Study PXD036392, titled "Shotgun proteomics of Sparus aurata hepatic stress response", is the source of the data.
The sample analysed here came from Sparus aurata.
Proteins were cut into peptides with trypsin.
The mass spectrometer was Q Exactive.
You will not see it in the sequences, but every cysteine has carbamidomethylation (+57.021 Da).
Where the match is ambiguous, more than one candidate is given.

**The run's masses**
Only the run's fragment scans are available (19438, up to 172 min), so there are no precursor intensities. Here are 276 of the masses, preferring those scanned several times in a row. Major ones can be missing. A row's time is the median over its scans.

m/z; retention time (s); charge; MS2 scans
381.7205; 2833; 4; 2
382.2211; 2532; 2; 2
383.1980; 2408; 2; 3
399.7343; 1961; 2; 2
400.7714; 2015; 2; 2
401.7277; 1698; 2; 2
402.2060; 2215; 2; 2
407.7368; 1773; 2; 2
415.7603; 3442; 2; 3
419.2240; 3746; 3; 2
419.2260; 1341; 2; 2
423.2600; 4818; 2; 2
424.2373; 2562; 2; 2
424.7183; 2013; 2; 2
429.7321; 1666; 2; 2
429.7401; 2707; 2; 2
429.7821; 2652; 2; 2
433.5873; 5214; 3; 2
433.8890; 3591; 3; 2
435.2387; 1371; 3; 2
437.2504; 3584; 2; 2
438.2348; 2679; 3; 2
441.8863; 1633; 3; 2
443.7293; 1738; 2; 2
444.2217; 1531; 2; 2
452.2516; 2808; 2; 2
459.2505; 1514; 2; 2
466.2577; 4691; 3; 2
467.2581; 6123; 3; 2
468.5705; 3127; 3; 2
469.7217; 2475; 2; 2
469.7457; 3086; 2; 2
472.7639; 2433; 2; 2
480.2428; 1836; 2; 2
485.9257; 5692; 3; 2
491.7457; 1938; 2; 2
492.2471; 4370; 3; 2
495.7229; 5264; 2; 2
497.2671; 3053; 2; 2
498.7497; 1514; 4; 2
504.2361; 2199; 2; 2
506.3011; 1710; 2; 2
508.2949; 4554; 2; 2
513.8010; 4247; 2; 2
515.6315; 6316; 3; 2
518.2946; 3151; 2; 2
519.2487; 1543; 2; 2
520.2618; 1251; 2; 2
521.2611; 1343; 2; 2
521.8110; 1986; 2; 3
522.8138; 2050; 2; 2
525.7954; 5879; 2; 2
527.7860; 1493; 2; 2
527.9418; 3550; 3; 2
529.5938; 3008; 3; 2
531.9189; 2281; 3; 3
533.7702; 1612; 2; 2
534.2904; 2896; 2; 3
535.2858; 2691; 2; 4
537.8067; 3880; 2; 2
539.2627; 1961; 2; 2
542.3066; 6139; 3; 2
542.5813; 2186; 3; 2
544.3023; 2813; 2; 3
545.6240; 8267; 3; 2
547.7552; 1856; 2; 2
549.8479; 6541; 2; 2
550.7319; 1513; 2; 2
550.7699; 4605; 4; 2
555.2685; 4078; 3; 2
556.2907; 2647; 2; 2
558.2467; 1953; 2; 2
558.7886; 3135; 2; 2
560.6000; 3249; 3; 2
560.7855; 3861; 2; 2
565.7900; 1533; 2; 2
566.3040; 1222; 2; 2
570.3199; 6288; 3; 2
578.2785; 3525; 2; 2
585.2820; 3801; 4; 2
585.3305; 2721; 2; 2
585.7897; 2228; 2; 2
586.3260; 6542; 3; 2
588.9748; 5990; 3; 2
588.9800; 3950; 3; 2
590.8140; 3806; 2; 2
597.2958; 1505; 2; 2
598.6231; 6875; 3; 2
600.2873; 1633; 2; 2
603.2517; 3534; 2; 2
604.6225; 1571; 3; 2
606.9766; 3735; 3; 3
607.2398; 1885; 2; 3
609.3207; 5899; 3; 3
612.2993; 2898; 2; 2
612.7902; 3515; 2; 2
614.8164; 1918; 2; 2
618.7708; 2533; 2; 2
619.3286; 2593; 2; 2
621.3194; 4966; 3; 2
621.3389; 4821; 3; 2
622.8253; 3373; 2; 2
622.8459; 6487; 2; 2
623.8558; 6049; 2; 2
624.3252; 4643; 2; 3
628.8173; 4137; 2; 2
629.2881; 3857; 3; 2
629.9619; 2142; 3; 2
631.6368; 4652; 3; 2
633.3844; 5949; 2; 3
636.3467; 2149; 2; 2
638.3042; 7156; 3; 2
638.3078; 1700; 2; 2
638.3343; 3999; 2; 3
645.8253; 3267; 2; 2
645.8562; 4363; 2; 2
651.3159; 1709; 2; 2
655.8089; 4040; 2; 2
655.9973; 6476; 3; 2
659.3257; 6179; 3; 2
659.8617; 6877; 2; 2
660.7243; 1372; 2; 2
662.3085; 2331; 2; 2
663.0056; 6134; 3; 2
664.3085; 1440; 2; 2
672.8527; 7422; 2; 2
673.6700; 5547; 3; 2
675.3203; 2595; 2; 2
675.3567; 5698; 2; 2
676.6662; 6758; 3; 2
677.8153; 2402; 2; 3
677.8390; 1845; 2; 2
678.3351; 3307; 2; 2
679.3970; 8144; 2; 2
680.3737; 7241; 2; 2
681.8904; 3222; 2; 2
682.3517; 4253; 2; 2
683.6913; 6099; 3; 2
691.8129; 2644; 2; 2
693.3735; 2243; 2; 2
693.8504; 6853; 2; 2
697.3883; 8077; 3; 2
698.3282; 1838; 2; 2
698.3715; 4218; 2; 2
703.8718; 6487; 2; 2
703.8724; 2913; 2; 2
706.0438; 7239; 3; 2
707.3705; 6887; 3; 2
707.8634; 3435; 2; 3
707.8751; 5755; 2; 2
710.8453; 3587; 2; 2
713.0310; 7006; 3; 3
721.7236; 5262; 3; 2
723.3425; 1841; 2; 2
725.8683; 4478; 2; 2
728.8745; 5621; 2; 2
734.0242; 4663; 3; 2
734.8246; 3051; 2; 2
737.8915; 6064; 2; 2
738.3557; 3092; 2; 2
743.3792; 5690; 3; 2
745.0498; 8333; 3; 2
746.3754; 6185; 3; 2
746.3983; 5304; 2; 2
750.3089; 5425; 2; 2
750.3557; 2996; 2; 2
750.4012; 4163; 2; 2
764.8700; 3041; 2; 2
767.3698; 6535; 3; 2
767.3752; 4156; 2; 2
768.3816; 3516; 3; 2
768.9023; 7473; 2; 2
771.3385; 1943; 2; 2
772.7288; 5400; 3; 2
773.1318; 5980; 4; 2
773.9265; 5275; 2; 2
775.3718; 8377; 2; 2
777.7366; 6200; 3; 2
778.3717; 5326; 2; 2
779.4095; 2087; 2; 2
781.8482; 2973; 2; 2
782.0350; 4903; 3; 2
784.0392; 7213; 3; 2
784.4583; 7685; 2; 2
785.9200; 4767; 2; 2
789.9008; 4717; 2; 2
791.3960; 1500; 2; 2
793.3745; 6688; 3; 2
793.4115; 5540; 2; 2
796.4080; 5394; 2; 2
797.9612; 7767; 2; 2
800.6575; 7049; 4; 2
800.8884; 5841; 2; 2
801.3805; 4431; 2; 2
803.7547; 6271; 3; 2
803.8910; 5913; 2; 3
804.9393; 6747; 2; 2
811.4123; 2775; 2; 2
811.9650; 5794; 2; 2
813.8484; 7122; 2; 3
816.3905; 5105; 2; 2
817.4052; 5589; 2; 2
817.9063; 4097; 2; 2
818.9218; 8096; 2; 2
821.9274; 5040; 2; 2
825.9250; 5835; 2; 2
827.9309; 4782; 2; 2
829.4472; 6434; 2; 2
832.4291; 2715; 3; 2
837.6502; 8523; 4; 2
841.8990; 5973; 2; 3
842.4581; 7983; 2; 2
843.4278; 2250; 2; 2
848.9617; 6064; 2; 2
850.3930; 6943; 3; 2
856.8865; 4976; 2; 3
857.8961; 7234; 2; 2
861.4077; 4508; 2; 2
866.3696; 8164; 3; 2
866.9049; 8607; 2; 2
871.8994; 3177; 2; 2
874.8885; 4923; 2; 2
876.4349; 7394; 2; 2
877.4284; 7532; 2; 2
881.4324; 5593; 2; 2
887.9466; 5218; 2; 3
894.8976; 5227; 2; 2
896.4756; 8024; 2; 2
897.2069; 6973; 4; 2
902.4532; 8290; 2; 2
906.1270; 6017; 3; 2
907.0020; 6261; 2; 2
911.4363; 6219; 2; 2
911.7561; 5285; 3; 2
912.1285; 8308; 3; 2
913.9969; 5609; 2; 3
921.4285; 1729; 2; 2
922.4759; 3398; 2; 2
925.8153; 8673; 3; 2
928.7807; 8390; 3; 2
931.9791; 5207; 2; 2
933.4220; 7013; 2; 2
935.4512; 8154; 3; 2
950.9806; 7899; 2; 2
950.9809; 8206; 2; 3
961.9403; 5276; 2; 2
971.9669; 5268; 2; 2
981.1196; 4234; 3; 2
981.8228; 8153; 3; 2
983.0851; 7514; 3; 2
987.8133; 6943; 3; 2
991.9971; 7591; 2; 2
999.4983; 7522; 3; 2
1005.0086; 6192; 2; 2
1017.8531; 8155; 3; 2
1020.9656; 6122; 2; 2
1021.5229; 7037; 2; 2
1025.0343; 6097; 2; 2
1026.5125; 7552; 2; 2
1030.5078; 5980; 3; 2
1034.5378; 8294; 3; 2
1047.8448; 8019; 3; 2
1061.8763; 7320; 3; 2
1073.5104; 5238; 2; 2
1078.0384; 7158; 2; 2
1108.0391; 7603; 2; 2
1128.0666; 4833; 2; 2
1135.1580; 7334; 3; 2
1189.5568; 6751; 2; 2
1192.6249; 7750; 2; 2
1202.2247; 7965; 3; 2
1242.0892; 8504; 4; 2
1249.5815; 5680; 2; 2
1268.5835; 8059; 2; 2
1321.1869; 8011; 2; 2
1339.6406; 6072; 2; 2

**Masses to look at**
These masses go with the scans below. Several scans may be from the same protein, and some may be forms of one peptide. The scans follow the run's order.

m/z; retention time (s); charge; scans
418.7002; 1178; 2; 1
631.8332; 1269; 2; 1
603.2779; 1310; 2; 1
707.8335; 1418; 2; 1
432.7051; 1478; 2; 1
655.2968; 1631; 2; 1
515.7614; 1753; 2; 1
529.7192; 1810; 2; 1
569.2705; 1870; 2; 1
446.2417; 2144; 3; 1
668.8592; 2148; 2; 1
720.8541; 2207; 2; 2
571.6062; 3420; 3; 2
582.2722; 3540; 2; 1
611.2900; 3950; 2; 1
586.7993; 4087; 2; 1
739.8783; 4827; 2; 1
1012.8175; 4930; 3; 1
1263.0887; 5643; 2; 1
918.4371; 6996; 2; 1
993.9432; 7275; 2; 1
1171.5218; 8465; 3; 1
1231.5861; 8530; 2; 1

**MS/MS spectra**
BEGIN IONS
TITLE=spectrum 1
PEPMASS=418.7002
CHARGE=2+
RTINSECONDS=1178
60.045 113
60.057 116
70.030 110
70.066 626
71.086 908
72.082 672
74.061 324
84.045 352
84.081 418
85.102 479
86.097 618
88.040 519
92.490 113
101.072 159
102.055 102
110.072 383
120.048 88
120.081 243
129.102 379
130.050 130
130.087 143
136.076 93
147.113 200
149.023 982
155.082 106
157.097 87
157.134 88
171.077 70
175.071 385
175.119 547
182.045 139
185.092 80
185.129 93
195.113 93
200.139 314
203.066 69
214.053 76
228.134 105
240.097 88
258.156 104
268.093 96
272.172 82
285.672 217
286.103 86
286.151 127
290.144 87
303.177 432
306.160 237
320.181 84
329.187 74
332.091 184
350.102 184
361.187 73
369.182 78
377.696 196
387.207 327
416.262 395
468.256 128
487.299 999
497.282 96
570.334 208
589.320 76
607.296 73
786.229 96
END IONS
Explained peaks: [(175.119, "y1 +R"), (303.177, "y2 +Q"), (416.262, "y3 +L"), (487.299, "y4 +A"), (361.187, "y6^2+ +SM[Oxidation]"), (203.066, "b2 +DS"), (350.102, "b3 +M[Oxidation]"), (286.151, "y2-NH3"), (570.334, "y5-CH4SO"), (329.187, "y6-CH4SO^2+"), (286.103, "b3-CH4SO"), (332.091, "b3-H2O"), (88.040, "a1"), (175.071, "a2"), (60.045, "Imm-S"), (84.045, "Imm-Q-NH3"), (86.097, "Imm-L/I"), (101.072, "Imm-Q")]
Leading candidate: DSM[Oxidation]ALQR (confidence 0.99)

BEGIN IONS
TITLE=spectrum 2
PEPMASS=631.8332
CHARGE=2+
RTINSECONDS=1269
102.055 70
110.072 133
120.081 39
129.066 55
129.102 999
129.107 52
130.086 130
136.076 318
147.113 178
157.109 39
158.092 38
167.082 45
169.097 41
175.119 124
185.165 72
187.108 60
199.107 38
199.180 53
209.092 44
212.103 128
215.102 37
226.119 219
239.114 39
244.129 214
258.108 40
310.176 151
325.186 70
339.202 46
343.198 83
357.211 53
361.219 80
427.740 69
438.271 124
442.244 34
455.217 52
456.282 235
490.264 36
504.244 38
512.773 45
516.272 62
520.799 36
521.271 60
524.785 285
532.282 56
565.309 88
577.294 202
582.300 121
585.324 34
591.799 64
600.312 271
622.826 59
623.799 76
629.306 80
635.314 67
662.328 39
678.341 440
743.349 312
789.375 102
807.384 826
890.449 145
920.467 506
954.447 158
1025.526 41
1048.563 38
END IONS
Explained peaks: [(175.119, "y1 +R"), (361.219, "y3 +SV"), (490.264, "y4 +E"), (577.294, "y5 +S"), (678.341, "y6 +T"), (807.384, "y7 +E"), (920.467, "y8 +L"), (1048.563, "y9 +K"), (524.785, "y9^2+"), (582.300, "y10^2+ +D"), (215.102, "b2 +VD"), (343.198, "b3 +K"), (456.282, "b4 +L"), (585.324, "b5 +E"), (157.109, "y1-H2O"), (158.092, "y1-NH3"), (789.375, "y7-H2O"), (516.272, "y9-NH3^2+"), (325.186, "b3-H2O"), (438.271, "b4-H2O"), (187.108, "a2"), (622.826, "precursor-H2O^2+"), (244.129, "int DK"), (357.211, "int DKL"), (102.055, "Imm-E")]
Leading candidate: VDKLETSESVR (confidence 0.99)

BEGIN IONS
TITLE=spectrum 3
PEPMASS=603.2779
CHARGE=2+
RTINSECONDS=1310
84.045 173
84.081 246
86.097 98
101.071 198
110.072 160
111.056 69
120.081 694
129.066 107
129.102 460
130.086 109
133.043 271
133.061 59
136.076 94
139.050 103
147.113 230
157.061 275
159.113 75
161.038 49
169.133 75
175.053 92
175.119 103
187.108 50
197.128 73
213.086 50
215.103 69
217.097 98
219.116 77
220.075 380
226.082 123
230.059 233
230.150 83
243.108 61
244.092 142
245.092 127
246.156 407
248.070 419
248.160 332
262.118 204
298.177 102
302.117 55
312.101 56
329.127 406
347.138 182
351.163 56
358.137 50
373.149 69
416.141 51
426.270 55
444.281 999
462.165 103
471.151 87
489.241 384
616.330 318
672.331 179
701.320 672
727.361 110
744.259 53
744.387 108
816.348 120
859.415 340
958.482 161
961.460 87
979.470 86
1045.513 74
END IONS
Explained peaks: [(147.113, "y1 +K"), (248.160, "y2 +T"), (444.281, "y4 +PV"), (616.330, "y6 +GD"), (744.387, "y7 +Q"), (859.415, "y8 +D"), (958.482, "y9 +V"), (1045.513, "y10 +S"), (248.070, "b2 +CS"), (347.138, "b3 +V"), (462.165, "b4 +D"), (129.102, "y1-H2O"), (130.086, "y1-NH3"), (230.150, "y2-H2O"), (426.270, "y4-H2O"), (727.361, "y7-NH3"), (230.059, "b2-H2O"), (329.127, "b3-H2O"), (744.259, "b7-H2O"), (133.043, "a1"), (220.075, "a2"), (159.113, "int SV-CO"), (169.133, "int PV-CO"), (187.108, "int SV"), (197.128, "int PV"), (213.086, "int DP"), (215.103, "int VD"), (244.092, "int DQ"), (298.177, "int PVT"), (416.141, "int DQGD"), (84.045, "Imm-Q-NH3"), (84.081, "Imm-K-NH3"), (101.071, "Imm-Q")]
Leading candidate: CSVDQGDPVTK (confidence 0.99)

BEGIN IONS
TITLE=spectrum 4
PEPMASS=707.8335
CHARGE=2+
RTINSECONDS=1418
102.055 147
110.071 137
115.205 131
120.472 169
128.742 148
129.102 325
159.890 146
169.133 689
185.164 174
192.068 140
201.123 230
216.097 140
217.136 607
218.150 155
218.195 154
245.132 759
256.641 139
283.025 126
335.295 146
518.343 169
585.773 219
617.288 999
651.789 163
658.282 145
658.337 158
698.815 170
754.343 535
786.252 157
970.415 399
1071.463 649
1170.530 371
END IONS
Explained peaks: [(617.288, "y5"), (754.343, "y6 +H"), (970.415, "y8 +SE"), (1071.463, "y9 +T"), (1170.530, "y10 +V"), (585.773, "y10^2+"), (245.132, "b2 +LM"), (217.136, "a2"), (201.123, "int VT"), (102.055, "Imm-E"), (110.071, "Imm-H")]
Leading candidate: LMVTSEHPESER (confidence 0.90)

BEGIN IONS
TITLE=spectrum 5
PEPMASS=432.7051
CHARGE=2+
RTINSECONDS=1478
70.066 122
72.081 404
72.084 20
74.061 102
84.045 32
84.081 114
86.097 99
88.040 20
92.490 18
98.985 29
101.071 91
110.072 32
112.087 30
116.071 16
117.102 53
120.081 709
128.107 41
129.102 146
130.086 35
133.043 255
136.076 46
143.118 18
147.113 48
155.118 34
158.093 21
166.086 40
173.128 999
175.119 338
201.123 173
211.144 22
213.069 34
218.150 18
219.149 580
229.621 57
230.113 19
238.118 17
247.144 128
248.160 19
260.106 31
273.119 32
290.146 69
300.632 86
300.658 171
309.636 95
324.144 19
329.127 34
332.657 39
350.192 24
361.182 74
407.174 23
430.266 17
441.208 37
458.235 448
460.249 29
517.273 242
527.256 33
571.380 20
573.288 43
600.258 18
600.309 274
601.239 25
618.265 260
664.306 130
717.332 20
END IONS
Explained peaks: [(175.119, "y1 +R"), (290.146, "y2 +D"), (361.182, "y3 +A"), (458.235, "y4 +P"), (229.621, "y4^2+"), (618.265, "y5 +C"), (309.636, "y5^2+"), (717.332, "y6 +V"), (247.144, "b2 +FV"), (407.174, "b3 +C"), (158.093, "y1-NH3"), (273.119, "y2-NH3"), (441.208, "y4-NH3"), (600.258, "y5-H2O"), (601.239, "y5-NH3"), (300.632, "y5-H2O^2+"), (219.149, "a2"), (260.106, "int VC"), (329.127, "int CPA"), (70.066, "Imm-P"), (72.081, "Imm-V"), (88.040, "Imm-D"), (112.087, "Imm-R-NH3"), (120.081, "Imm-F"), (133.043, "Imm-C(cam)")]
Leading candidate: FVCPADR (confidence 0.99)

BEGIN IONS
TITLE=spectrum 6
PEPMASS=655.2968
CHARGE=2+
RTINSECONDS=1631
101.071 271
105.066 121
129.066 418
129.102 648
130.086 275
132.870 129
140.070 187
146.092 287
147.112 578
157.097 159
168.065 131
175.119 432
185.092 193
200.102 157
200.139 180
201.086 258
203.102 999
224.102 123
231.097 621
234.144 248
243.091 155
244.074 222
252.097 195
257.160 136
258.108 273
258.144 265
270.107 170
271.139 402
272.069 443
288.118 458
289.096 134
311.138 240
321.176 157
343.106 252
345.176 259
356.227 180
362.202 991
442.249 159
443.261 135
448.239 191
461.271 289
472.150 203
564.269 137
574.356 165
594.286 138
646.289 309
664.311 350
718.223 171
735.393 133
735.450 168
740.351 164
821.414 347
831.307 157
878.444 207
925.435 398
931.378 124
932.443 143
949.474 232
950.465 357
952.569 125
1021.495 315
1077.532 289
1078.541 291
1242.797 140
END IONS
Explained peaks: [(147.112, "y1 +K"), (362.202, "y3 +SQ"), (461.271, "y4 +V"), (574.356, "y5 +L"), (821.414, "y7 +CS"), (950.465, "y8 +E"), (1021.495, "y9 +A"), (289.096, "b2 +QC"), (129.102, "y1-H2O"), (130.086, "y1-NH3"), (257.160, "y2-H2O"), (258.144, "y2-NH3"), (345.176, "y3-NH3"), (443.261, "y4-H2O"), (932.443, "y8-H2O"), (272.069, "b2-NH3"), (343.106, "b3-NH3"), (472.150, "b4-NH3"), (718.223, "b6-H2O"), (831.307, "b7-H2O"), (101.071, "a1"), (646.289, "precursor-H2O^2+")]
Leading candidate: QCAECSLVSQK (confidence 0.99)

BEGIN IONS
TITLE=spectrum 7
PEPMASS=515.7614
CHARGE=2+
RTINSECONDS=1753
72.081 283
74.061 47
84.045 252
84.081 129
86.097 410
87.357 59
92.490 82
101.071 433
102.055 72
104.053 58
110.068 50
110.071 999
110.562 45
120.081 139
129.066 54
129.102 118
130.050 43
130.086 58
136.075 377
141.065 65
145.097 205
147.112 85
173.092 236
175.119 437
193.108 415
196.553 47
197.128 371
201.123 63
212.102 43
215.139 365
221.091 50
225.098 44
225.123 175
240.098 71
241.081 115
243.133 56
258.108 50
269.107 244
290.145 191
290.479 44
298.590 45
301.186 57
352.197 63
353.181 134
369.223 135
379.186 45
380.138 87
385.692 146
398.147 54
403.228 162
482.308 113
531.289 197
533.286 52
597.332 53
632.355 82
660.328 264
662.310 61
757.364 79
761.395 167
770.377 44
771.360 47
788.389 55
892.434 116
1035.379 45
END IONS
Explained peaks: [(175.119, "y1 +R"), (290.145, "y2 +D"), (403.228, "y3 +L"), (531.289, "y4 +Q"), (660.328, "y5 +E"), (788.389, "y6 +Q"), (243.133, "b2 +EL"), (770.377, "y6-H2O"), (771.360, "y6-NH3"), (385.692, "y6-H2O^2+"), (225.123, "b2-H2O"), (353.181, "b3-H2O"), (102.055, "a1"), (215.139, "a2"), (84.045, "Imm-E-H2O"), (86.097, "Imm-L/I"), (101.071, "Imm-Q")]
Leading candidate: ELQEQLDR (confidence 0.99)
Likely co-fragmented peptide: TAVCDIPPR, 2+, precursor 514.76. Ions: b2 173.092, y3 369.223, y4 482.308, y5 597.332, y6 757.364

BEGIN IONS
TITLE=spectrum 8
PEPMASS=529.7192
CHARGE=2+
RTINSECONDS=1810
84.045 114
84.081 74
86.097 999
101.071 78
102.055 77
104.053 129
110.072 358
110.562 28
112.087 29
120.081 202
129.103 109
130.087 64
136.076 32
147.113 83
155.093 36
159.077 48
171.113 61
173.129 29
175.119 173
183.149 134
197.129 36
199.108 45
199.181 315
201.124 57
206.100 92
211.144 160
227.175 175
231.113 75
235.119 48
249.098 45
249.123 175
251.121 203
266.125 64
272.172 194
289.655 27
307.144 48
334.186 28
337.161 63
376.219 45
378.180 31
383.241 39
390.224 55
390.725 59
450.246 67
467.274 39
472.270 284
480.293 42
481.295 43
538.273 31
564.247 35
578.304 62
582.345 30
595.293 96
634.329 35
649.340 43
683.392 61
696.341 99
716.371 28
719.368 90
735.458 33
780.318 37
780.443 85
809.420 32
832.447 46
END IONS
Explained peaks: [(147.113, "y1 +K"), (307.144, "y2 +C"), (378.180, "y3 +A"), (564.247, "y5 +AD"), (780.318, "y7 +SE"), (129.103, "y1-H2O"), (130.087, "y1-NH3"), (251.121, "a2"), (84.045, "Imm-E-H2O"), (84.081, "Imm-K-NH3"), (102.055, "Imm-E"), (104.053, "Imm-M"), (120.081, "Imm-F")]
Leading candidate: MFSEADACK (confidence 0.80)

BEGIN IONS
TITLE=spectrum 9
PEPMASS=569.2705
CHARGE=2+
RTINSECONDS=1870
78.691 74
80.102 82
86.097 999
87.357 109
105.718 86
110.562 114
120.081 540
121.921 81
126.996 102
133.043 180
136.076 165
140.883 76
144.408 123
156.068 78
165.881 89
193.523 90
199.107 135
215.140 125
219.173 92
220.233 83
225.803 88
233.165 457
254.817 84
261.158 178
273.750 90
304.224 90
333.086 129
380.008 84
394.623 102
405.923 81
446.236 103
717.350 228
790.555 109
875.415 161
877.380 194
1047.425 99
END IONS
Explained peaks: [(446.236, "y4"), (717.350, "y7 +GDV"), (261.158, "b2 +IF"), (877.380, "b8"), (233.165, "a2"), (333.086, "int CGD"), (86.097, "Imm-L/I"), (120.081, "Imm-F"), (133.043, "Imm-C(cam)")]
Leading candidate: IFCGDVGQNK (confidence 0.90)

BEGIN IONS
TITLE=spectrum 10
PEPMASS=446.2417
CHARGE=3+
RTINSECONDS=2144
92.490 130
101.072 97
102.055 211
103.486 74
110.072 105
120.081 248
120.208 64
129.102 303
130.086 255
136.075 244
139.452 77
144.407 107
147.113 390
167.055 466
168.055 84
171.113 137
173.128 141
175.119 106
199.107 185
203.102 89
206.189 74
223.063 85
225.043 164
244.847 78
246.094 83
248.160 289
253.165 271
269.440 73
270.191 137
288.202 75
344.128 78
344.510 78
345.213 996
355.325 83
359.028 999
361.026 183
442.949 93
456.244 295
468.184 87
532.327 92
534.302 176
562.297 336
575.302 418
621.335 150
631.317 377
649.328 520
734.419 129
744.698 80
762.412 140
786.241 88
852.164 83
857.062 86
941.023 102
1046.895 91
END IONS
Explained peaks: [(147.113, "y1 +K"), (248.160, "y2 +T"), (345.213, "y3 +P"), (575.302, "y5 +TE"), (270.191, "b2 +IR"), (562.297, "b4 +YE"), (649.328, "b5 +S"), (762.412, "b6 +L"), (129.102, "y1-H2O"), (130.086, "y1-NH3"), (456.244, "y4-H2O"), (253.165, "b2-NH3"), (631.317, "b5-H2O"), (534.302, "a4"), (621.335, "a5"), (734.419, "a6"), (171.113, "int PT-CO"), (199.107, "int PT"), (102.055, "Imm-E"), (136.075, "Imm-Y")]
Leading candidate: IRYESLTEPTK (confidence 0.99)

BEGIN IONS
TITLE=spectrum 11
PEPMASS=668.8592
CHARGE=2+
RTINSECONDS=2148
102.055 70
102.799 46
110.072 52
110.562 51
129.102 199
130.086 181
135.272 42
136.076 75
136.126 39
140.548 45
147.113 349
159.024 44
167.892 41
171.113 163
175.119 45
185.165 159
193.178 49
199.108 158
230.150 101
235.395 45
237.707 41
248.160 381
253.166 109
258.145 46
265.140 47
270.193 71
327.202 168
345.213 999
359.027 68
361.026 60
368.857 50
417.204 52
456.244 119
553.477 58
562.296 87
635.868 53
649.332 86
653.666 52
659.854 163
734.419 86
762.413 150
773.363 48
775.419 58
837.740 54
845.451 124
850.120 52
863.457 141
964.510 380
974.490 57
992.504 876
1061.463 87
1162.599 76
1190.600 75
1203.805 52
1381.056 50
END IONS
Same neutral mass as scan 10, at another charge and at about the same time. Recurring here: scan 10's b2, b4, b5, b6, y1, y2 and y3.
Explained peaks: [(147.113, "y1 +K"), (248.160, "y2 +T"), (345.213, "y3 +P"), (775.419, "y7"), (270.193, "b2 +IR"), (562.296, "b4 +YE"), (649.332, "b5 +S"), (762.413, "b6 +L"), (863.457, "b7 +T"), (992.504, "b8 +E"), (1190.600, "b10 +PT"), (129.102, "y1-H2O"), (130.086, "y1-NH3"), (230.150, "y2-H2O"), (327.202, "y3-H2O"), (456.244, "y4-H2O"), (253.166, "b2-NH3"), (845.451, "b7-H2O"), (974.490, "b8-H2O"), (734.419, "a6"), (964.510, "a8"), (659.854, "precursor-H2O^2+"), (171.113, "int PT-CO"), (199.108, "int PT"), (102.055, "Imm-E"), (136.076, "Imm-Y")]
Leading candidate: IRYESLTEPTK (confidence 0.99)

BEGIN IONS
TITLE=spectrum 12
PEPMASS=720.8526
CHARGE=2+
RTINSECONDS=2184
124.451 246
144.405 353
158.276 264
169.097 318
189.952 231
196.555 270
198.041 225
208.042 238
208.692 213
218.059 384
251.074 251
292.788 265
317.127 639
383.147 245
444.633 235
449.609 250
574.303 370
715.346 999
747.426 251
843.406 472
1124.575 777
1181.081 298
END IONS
Explained peaks: [(715.346, "y6"), (843.406, "y7 +Q"), (1124.575, "y10 +PAI"), (218.059, "b2 +CG"), (317.127, "b3 +V"), (169.097, "int PA")]
Leading candidate: CGVPAIQPNTNNR (confidence 0.90)

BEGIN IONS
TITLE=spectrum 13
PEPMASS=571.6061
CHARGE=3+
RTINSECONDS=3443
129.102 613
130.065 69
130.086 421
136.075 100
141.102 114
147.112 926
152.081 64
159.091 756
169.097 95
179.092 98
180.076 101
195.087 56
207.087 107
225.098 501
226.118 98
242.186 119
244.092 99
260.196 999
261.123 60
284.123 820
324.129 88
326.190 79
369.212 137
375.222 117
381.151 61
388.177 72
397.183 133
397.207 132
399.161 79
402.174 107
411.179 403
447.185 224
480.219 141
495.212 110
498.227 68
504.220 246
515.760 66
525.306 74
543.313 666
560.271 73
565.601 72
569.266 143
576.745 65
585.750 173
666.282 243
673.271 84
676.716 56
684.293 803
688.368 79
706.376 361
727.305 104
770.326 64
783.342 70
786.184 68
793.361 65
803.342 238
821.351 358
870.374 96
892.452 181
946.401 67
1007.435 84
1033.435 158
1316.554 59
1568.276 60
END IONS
Explained peaks: [(147.112, "y1 +K"), (260.196, "y2 +L"), (375.222, "y3 +D"), (543.313, "y5 +PA"), (706.376, "y6 +Y"), (892.452, "y7 +W"), (225.098, "b2 +HS"), (399.161, "b4 +SS"), (498.227, "b5 +V"), (569.266, "b6 +A"), (684.293, "b7 +D"), (821.351, "b8 +H"), (411.179, "b8^2+"), (1007.435, "b9 +W"), (504.220, "b9^2+"), (585.750, "b10^2+ +Y"), (727.305, "b13^2+ +PAD"), (129.102, "y1-H2O"), (130.086, "y1-NH3"), (242.186, "y2-H2O"), (525.306, "y5-H2O"), (688.368, "y6-H2O"), (207.087, "b2-H2O"), (381.151, "b4-H2O"), (480.219, "b5-H2O"), (666.282, "b7-H2O"), (803.342, "b8-H2O"), (402.174, "b8-H2O^2+"), (495.212, "b9-H2O^2+"), (576.745, "b10-H2O^2+"), (793.361, "a8"), (565.601, "precursor-H2O^3+"), (141.102, "int PA-CO"), (169.097, "int PA"), (261.123, "int YP"), (284.123, "int PAD"), (324.129, "int ADH"), (397.207, "int PADL"), (447.185, "int YPAD"), (136.075, "Imm-Y"), (159.091, "Imm-W")]
Leading candidate: HSSSVADHWYPADLK (confidence 0.99)

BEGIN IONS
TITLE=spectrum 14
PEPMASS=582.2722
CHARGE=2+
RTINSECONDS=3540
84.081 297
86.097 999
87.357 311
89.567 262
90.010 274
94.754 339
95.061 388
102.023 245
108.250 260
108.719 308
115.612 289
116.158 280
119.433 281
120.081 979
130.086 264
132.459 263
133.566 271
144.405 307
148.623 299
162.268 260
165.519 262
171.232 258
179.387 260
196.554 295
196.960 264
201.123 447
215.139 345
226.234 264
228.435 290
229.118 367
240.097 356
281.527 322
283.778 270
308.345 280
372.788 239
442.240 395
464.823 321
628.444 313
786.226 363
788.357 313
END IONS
Explained peaks: [(788.357, "y6"), (229.118, "b2 +DL"), (130.086, "y1-NH3"), (201.123, "a2"), (84.081, "Imm-K-NH3"), (86.097, "Imm-L/I"), (120.081, "Imm-F")]
Leading candidate: DLFPYDEHK (confidence 0.90)

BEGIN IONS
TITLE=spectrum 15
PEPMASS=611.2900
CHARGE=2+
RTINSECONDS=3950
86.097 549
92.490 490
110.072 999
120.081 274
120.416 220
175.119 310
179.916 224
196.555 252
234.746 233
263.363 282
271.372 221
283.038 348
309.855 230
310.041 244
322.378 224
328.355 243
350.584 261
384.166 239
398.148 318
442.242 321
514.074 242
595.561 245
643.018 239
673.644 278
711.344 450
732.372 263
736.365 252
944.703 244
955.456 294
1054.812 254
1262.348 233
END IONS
Explained peaks: [(175.119, "y1 +R"), (711.344, "y5"), (955.456, "y7 +ML"), (398.148, "b3 +HEM"), (86.097, "Imm-L/I"), (110.072, "Imm-H"), (120.081, "Imm-F")]
Leading candidate: HEMLPEFYR (confidence 0.98)

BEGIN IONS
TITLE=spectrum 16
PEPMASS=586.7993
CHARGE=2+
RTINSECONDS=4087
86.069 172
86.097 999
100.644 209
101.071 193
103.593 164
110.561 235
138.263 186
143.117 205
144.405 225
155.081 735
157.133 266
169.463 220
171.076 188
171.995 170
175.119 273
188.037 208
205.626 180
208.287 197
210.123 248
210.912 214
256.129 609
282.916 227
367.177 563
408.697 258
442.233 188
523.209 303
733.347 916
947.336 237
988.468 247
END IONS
Explained peaks: none made
Leading candidate: unidentified

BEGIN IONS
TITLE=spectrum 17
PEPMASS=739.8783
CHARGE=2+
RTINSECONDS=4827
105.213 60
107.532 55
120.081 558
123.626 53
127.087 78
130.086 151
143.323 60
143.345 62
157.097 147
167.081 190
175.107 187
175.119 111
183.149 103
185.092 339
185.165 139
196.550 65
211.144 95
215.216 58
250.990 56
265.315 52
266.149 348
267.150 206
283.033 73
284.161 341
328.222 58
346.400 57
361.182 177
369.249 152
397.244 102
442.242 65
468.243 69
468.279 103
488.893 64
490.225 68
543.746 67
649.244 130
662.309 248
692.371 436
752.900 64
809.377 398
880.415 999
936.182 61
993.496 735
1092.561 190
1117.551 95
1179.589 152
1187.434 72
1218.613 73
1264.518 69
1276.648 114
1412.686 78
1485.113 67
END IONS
Explained peaks: [(175.119, "y1 +R"), (361.182, "y3 +GE"), (490.225, "y4 +E"), (662.309, "y6 +TA"), (809.377, "y7 +F"), (880.415, "y8 +A"), (993.496, "y9 +I"), (1092.561, "y10 +V"), (1179.589, "y11 +S"), (1276.648, "y12 +P"), (185.092, "b2-H2O"), (468.243, "b5-H2O"), (175.107, "a2"), (266.149, "int PSV-H2O"), (284.161, "int PSV"), (397.244, "int PSVI"), (468.279, "int PSVIA"), (120.081, "Imm-F")]
Leading candidate: TTPSVIAFTAEGER (confidence 0.99)

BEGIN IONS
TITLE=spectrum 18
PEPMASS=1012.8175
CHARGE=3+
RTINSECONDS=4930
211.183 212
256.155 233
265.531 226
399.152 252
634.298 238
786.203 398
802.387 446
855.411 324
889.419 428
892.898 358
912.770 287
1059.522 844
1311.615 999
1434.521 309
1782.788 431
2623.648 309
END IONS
Explained peaks: [(634.298, "y5"), (802.387, "y7 +PA"), (889.419, "y8 +S"), (1059.522, "y10 +GI"), (1782.788, "y17"), (855.411, "b17^2+"), (399.152, "int PEGD")]
Leading candidate: ETGKPVAANLCIGPEGDMHGISPAECAVR (confidence 0.60)

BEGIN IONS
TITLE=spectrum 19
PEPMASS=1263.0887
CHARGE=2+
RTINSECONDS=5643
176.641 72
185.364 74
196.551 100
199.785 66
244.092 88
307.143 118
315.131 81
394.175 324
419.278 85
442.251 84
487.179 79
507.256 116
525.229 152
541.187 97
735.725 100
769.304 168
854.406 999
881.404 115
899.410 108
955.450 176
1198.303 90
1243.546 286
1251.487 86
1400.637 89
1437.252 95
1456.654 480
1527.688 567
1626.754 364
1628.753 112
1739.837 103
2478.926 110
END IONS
Explained peaks: [(307.143, "y2 +CK"), (394.175, "y3 +S"), (507.256, "y4 +L"), (854.406, "y7 +PSY"), (955.450, "y8 +T"), (1243.546, "y10 +CQ"), (1456.654, "y13 +GGV"), (1527.688, "y14 +A"), (1626.754, "y15 +V"), (1739.837, "y16 +L"), (899.410, "b9"), (525.229, "b5-H2O"), (769.304, "b8-NH3"), (881.404, "b9-H2O"), (244.092, "int NE"), (315.131, "int ANE")]
Leading candidate: EVANEGDALVAGGVCQTPSYLSCK (confidence 0.90)

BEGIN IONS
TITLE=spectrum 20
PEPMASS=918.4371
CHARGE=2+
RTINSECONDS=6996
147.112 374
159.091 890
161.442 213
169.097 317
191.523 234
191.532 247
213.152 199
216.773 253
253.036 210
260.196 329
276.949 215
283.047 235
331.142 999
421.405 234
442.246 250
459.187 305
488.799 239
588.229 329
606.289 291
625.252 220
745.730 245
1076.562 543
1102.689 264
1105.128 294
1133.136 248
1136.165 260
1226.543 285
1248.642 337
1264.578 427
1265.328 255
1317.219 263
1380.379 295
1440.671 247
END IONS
Explained peaks: [(147.112, "y1 +K"), (606.289, "y5"), (1264.578, "y11"), (331.142, "b3 +CGI")]
Leading candidate: CGIIQPGEDFICLEGK (confidence 0.90)

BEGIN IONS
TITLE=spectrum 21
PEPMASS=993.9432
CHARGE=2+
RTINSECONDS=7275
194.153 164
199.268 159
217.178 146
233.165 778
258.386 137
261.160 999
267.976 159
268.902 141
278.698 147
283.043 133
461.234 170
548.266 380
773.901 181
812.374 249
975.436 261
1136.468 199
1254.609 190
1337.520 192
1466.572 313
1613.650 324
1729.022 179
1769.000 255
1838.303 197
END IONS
Explained peaks: [(461.234, "y4"), (548.266, "y5 +S"), (812.374, "y7 +TY"), (975.436, "y8 +Y"), (1337.520, "y11 +DSC"), (1466.572, "y12 +E"), (1613.650, "y13 +F"), (261.160, "b2 +FL"), (233.165, "a2")]
Leading candidate: FLLFEDSCYTYSQADK (confidence 0.99)

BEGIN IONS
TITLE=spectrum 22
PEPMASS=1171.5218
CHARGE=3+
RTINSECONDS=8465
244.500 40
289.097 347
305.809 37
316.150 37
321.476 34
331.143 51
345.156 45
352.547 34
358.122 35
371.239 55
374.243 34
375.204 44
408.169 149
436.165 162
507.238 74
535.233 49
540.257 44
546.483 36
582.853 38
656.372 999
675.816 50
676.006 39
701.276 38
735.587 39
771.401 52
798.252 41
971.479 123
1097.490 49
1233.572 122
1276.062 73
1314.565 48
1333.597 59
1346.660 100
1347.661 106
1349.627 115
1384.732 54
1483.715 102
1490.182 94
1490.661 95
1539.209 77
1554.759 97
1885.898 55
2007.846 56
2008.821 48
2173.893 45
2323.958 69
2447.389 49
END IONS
Explained peaks: [(371.239, "y3 +PVR"), (656.372, "y6 +PST"), (771.401, "y7 +D"), (971.479, "y9 +AE"), (1233.572, "y11 +FD"), (1346.660, "y12 +L"), (1483.715, "y13 +H"), (1554.759, "y14 +A"), (1885.898, "y17 +PYA"), (1539.209, "y27^2+"), (289.097, "b3 +CAG"), (436.165, "b4 +F"), (535.233, "b5 +V"), (408.169, "a4"), (507.238, "a5"), (316.150, "int SDL"), (375.204, "int AGFV"), (540.257, "int PYAAH"), (1347.661, "y12 isotope")]
Leading candidate: CAGFVSDLLCQECSPYAAHLFDAEDPSTPVR (confidence 0.90)

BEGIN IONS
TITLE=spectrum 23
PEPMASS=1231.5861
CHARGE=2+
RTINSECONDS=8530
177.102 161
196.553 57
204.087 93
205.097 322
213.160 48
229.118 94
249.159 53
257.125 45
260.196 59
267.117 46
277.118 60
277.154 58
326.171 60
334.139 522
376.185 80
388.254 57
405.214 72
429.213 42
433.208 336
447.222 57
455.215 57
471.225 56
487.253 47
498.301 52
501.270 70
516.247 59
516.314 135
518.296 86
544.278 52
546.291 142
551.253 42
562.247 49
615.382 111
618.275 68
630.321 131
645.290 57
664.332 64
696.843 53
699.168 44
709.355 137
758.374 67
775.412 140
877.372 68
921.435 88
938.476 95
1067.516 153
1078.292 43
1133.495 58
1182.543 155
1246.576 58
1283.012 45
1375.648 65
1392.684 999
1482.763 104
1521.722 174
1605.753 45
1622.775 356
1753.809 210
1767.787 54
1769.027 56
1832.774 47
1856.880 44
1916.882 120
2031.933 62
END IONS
Explained peaks: [(260.196, "y2 +LK"), (388.254, "y3 +Q"), (516.314, "y4 +Q"), (615.382, "y5 +V"), (775.412, "y6 +C"), (938.476, "y7 +Y"), (1067.516, "y8 +E"), (1182.543, "y9 +D"), (1392.684, "y11 +PI"), (696.843, "y11^2+"), (1521.722, "y12 +E"), (1622.775, "y13 +T"), (1753.809, "y14 +M"), (1916.882, "y15 +Y"), (205.097, "b2 +GF"), (334.139, "b3 +E"), (433.208, "b4 +V"), (546.291, "b5 +L"), (709.355, "b6 +Y"), (498.301, "y4-H2O"), (1375.648, "y11-NH3"), (1605.753, "y13-NH3"), (177.102, "a2"), (405.214, "a4"), (518.296, "a5"), (213.160, "int VL"), (229.118, "int EV"), (249.159, "int LY-CO"), (257.125, "int QQ"), (277.118, "int FE"), (277.154, "int LY"), (326.171, "int PID"), (376.185, "int FEV"), (455.215, "int EPID"), (618.275, "int PIDEY")]
Leading candidate: GFEVLYMTEPIDEYCVQQLK (confidence 0.99)

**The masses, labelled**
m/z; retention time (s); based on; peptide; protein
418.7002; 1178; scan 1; DSM[Oxidation]ALQR; HSPA9
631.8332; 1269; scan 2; VDKLETSESVR; cltca
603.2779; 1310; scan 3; CSVDQGDPVTK; HHIPL1
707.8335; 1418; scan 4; LMVTSEHPESER; SPTBN2
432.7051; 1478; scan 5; FVCPADR; aldh16a1
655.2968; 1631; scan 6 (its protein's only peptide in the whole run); QCAECSLVSQK; ZFYVE21 (rests on one peptide)
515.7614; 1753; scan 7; ELQEQLDR; EZR
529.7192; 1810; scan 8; MFSEADACK (uncertain); SPTBN2, if the peptide is right
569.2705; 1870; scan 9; IFCGDVGQNK; HHIPL1
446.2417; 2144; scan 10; IRYESLTEPTK; HSP90AB1
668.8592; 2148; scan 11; IRYESLTEPTK; HSP90AB1
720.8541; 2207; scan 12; CGVPAIQPNTNNR; Proproteinase E-like (A0A671WFH4)
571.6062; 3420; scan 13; HSSSVADHWYPADLK; gstt1a
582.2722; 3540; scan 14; DLFPYDEHK; HDGF
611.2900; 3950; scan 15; HEMLPEFYR; CAND1
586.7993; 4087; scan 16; unknown; -
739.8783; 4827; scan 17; TTPSVIAFTAEGER; HSPA9
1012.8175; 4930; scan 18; ETGKPVAANLCIGPEGDMHGISPAECAVR (uncertain); BHMT6, if the peptide is right
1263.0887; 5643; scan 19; EVANEGDALVAGGVCQTPSYLSCK; BHMT6
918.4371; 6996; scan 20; CGIIQPGEDFICLEGK; Calcium-transporting ATPase (A0A671Y163)
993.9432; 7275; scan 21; FLLFEDSCYTYSQADK; long-chain-fatty-acid--CoA ligase (A0A671XXF9)
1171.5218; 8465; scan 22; CAGFVSDLLCQECSPYAAHLFDAEDPSTPVR; HHIPL1
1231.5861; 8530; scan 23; GFEVLYMTEPIDEYCVQQLK; HSP90AB1

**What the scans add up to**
- Scans 1 and 17: 2 peptides of Stress-70 protein, mitochondrial (HSPA9, A0A671VRA1). These scans cover residues 83-96 and 298-304 of its 681 residues.
- Scans 3, 9 and 22: 3 peptides of HHIP like 1 (HHIPL1, A0A671XGL2). These scans cover residues 89-119, 413-423 and 429-438 of its 798 residues.
- Scans 10, 11 and 23: 2 peptides of Heat shock protein 90, alpha (cytosolic), class B member 1 (HSP90AB1, A0A671UEE4). These scans cover residues 106-116 and 564-583 of its 782 residues.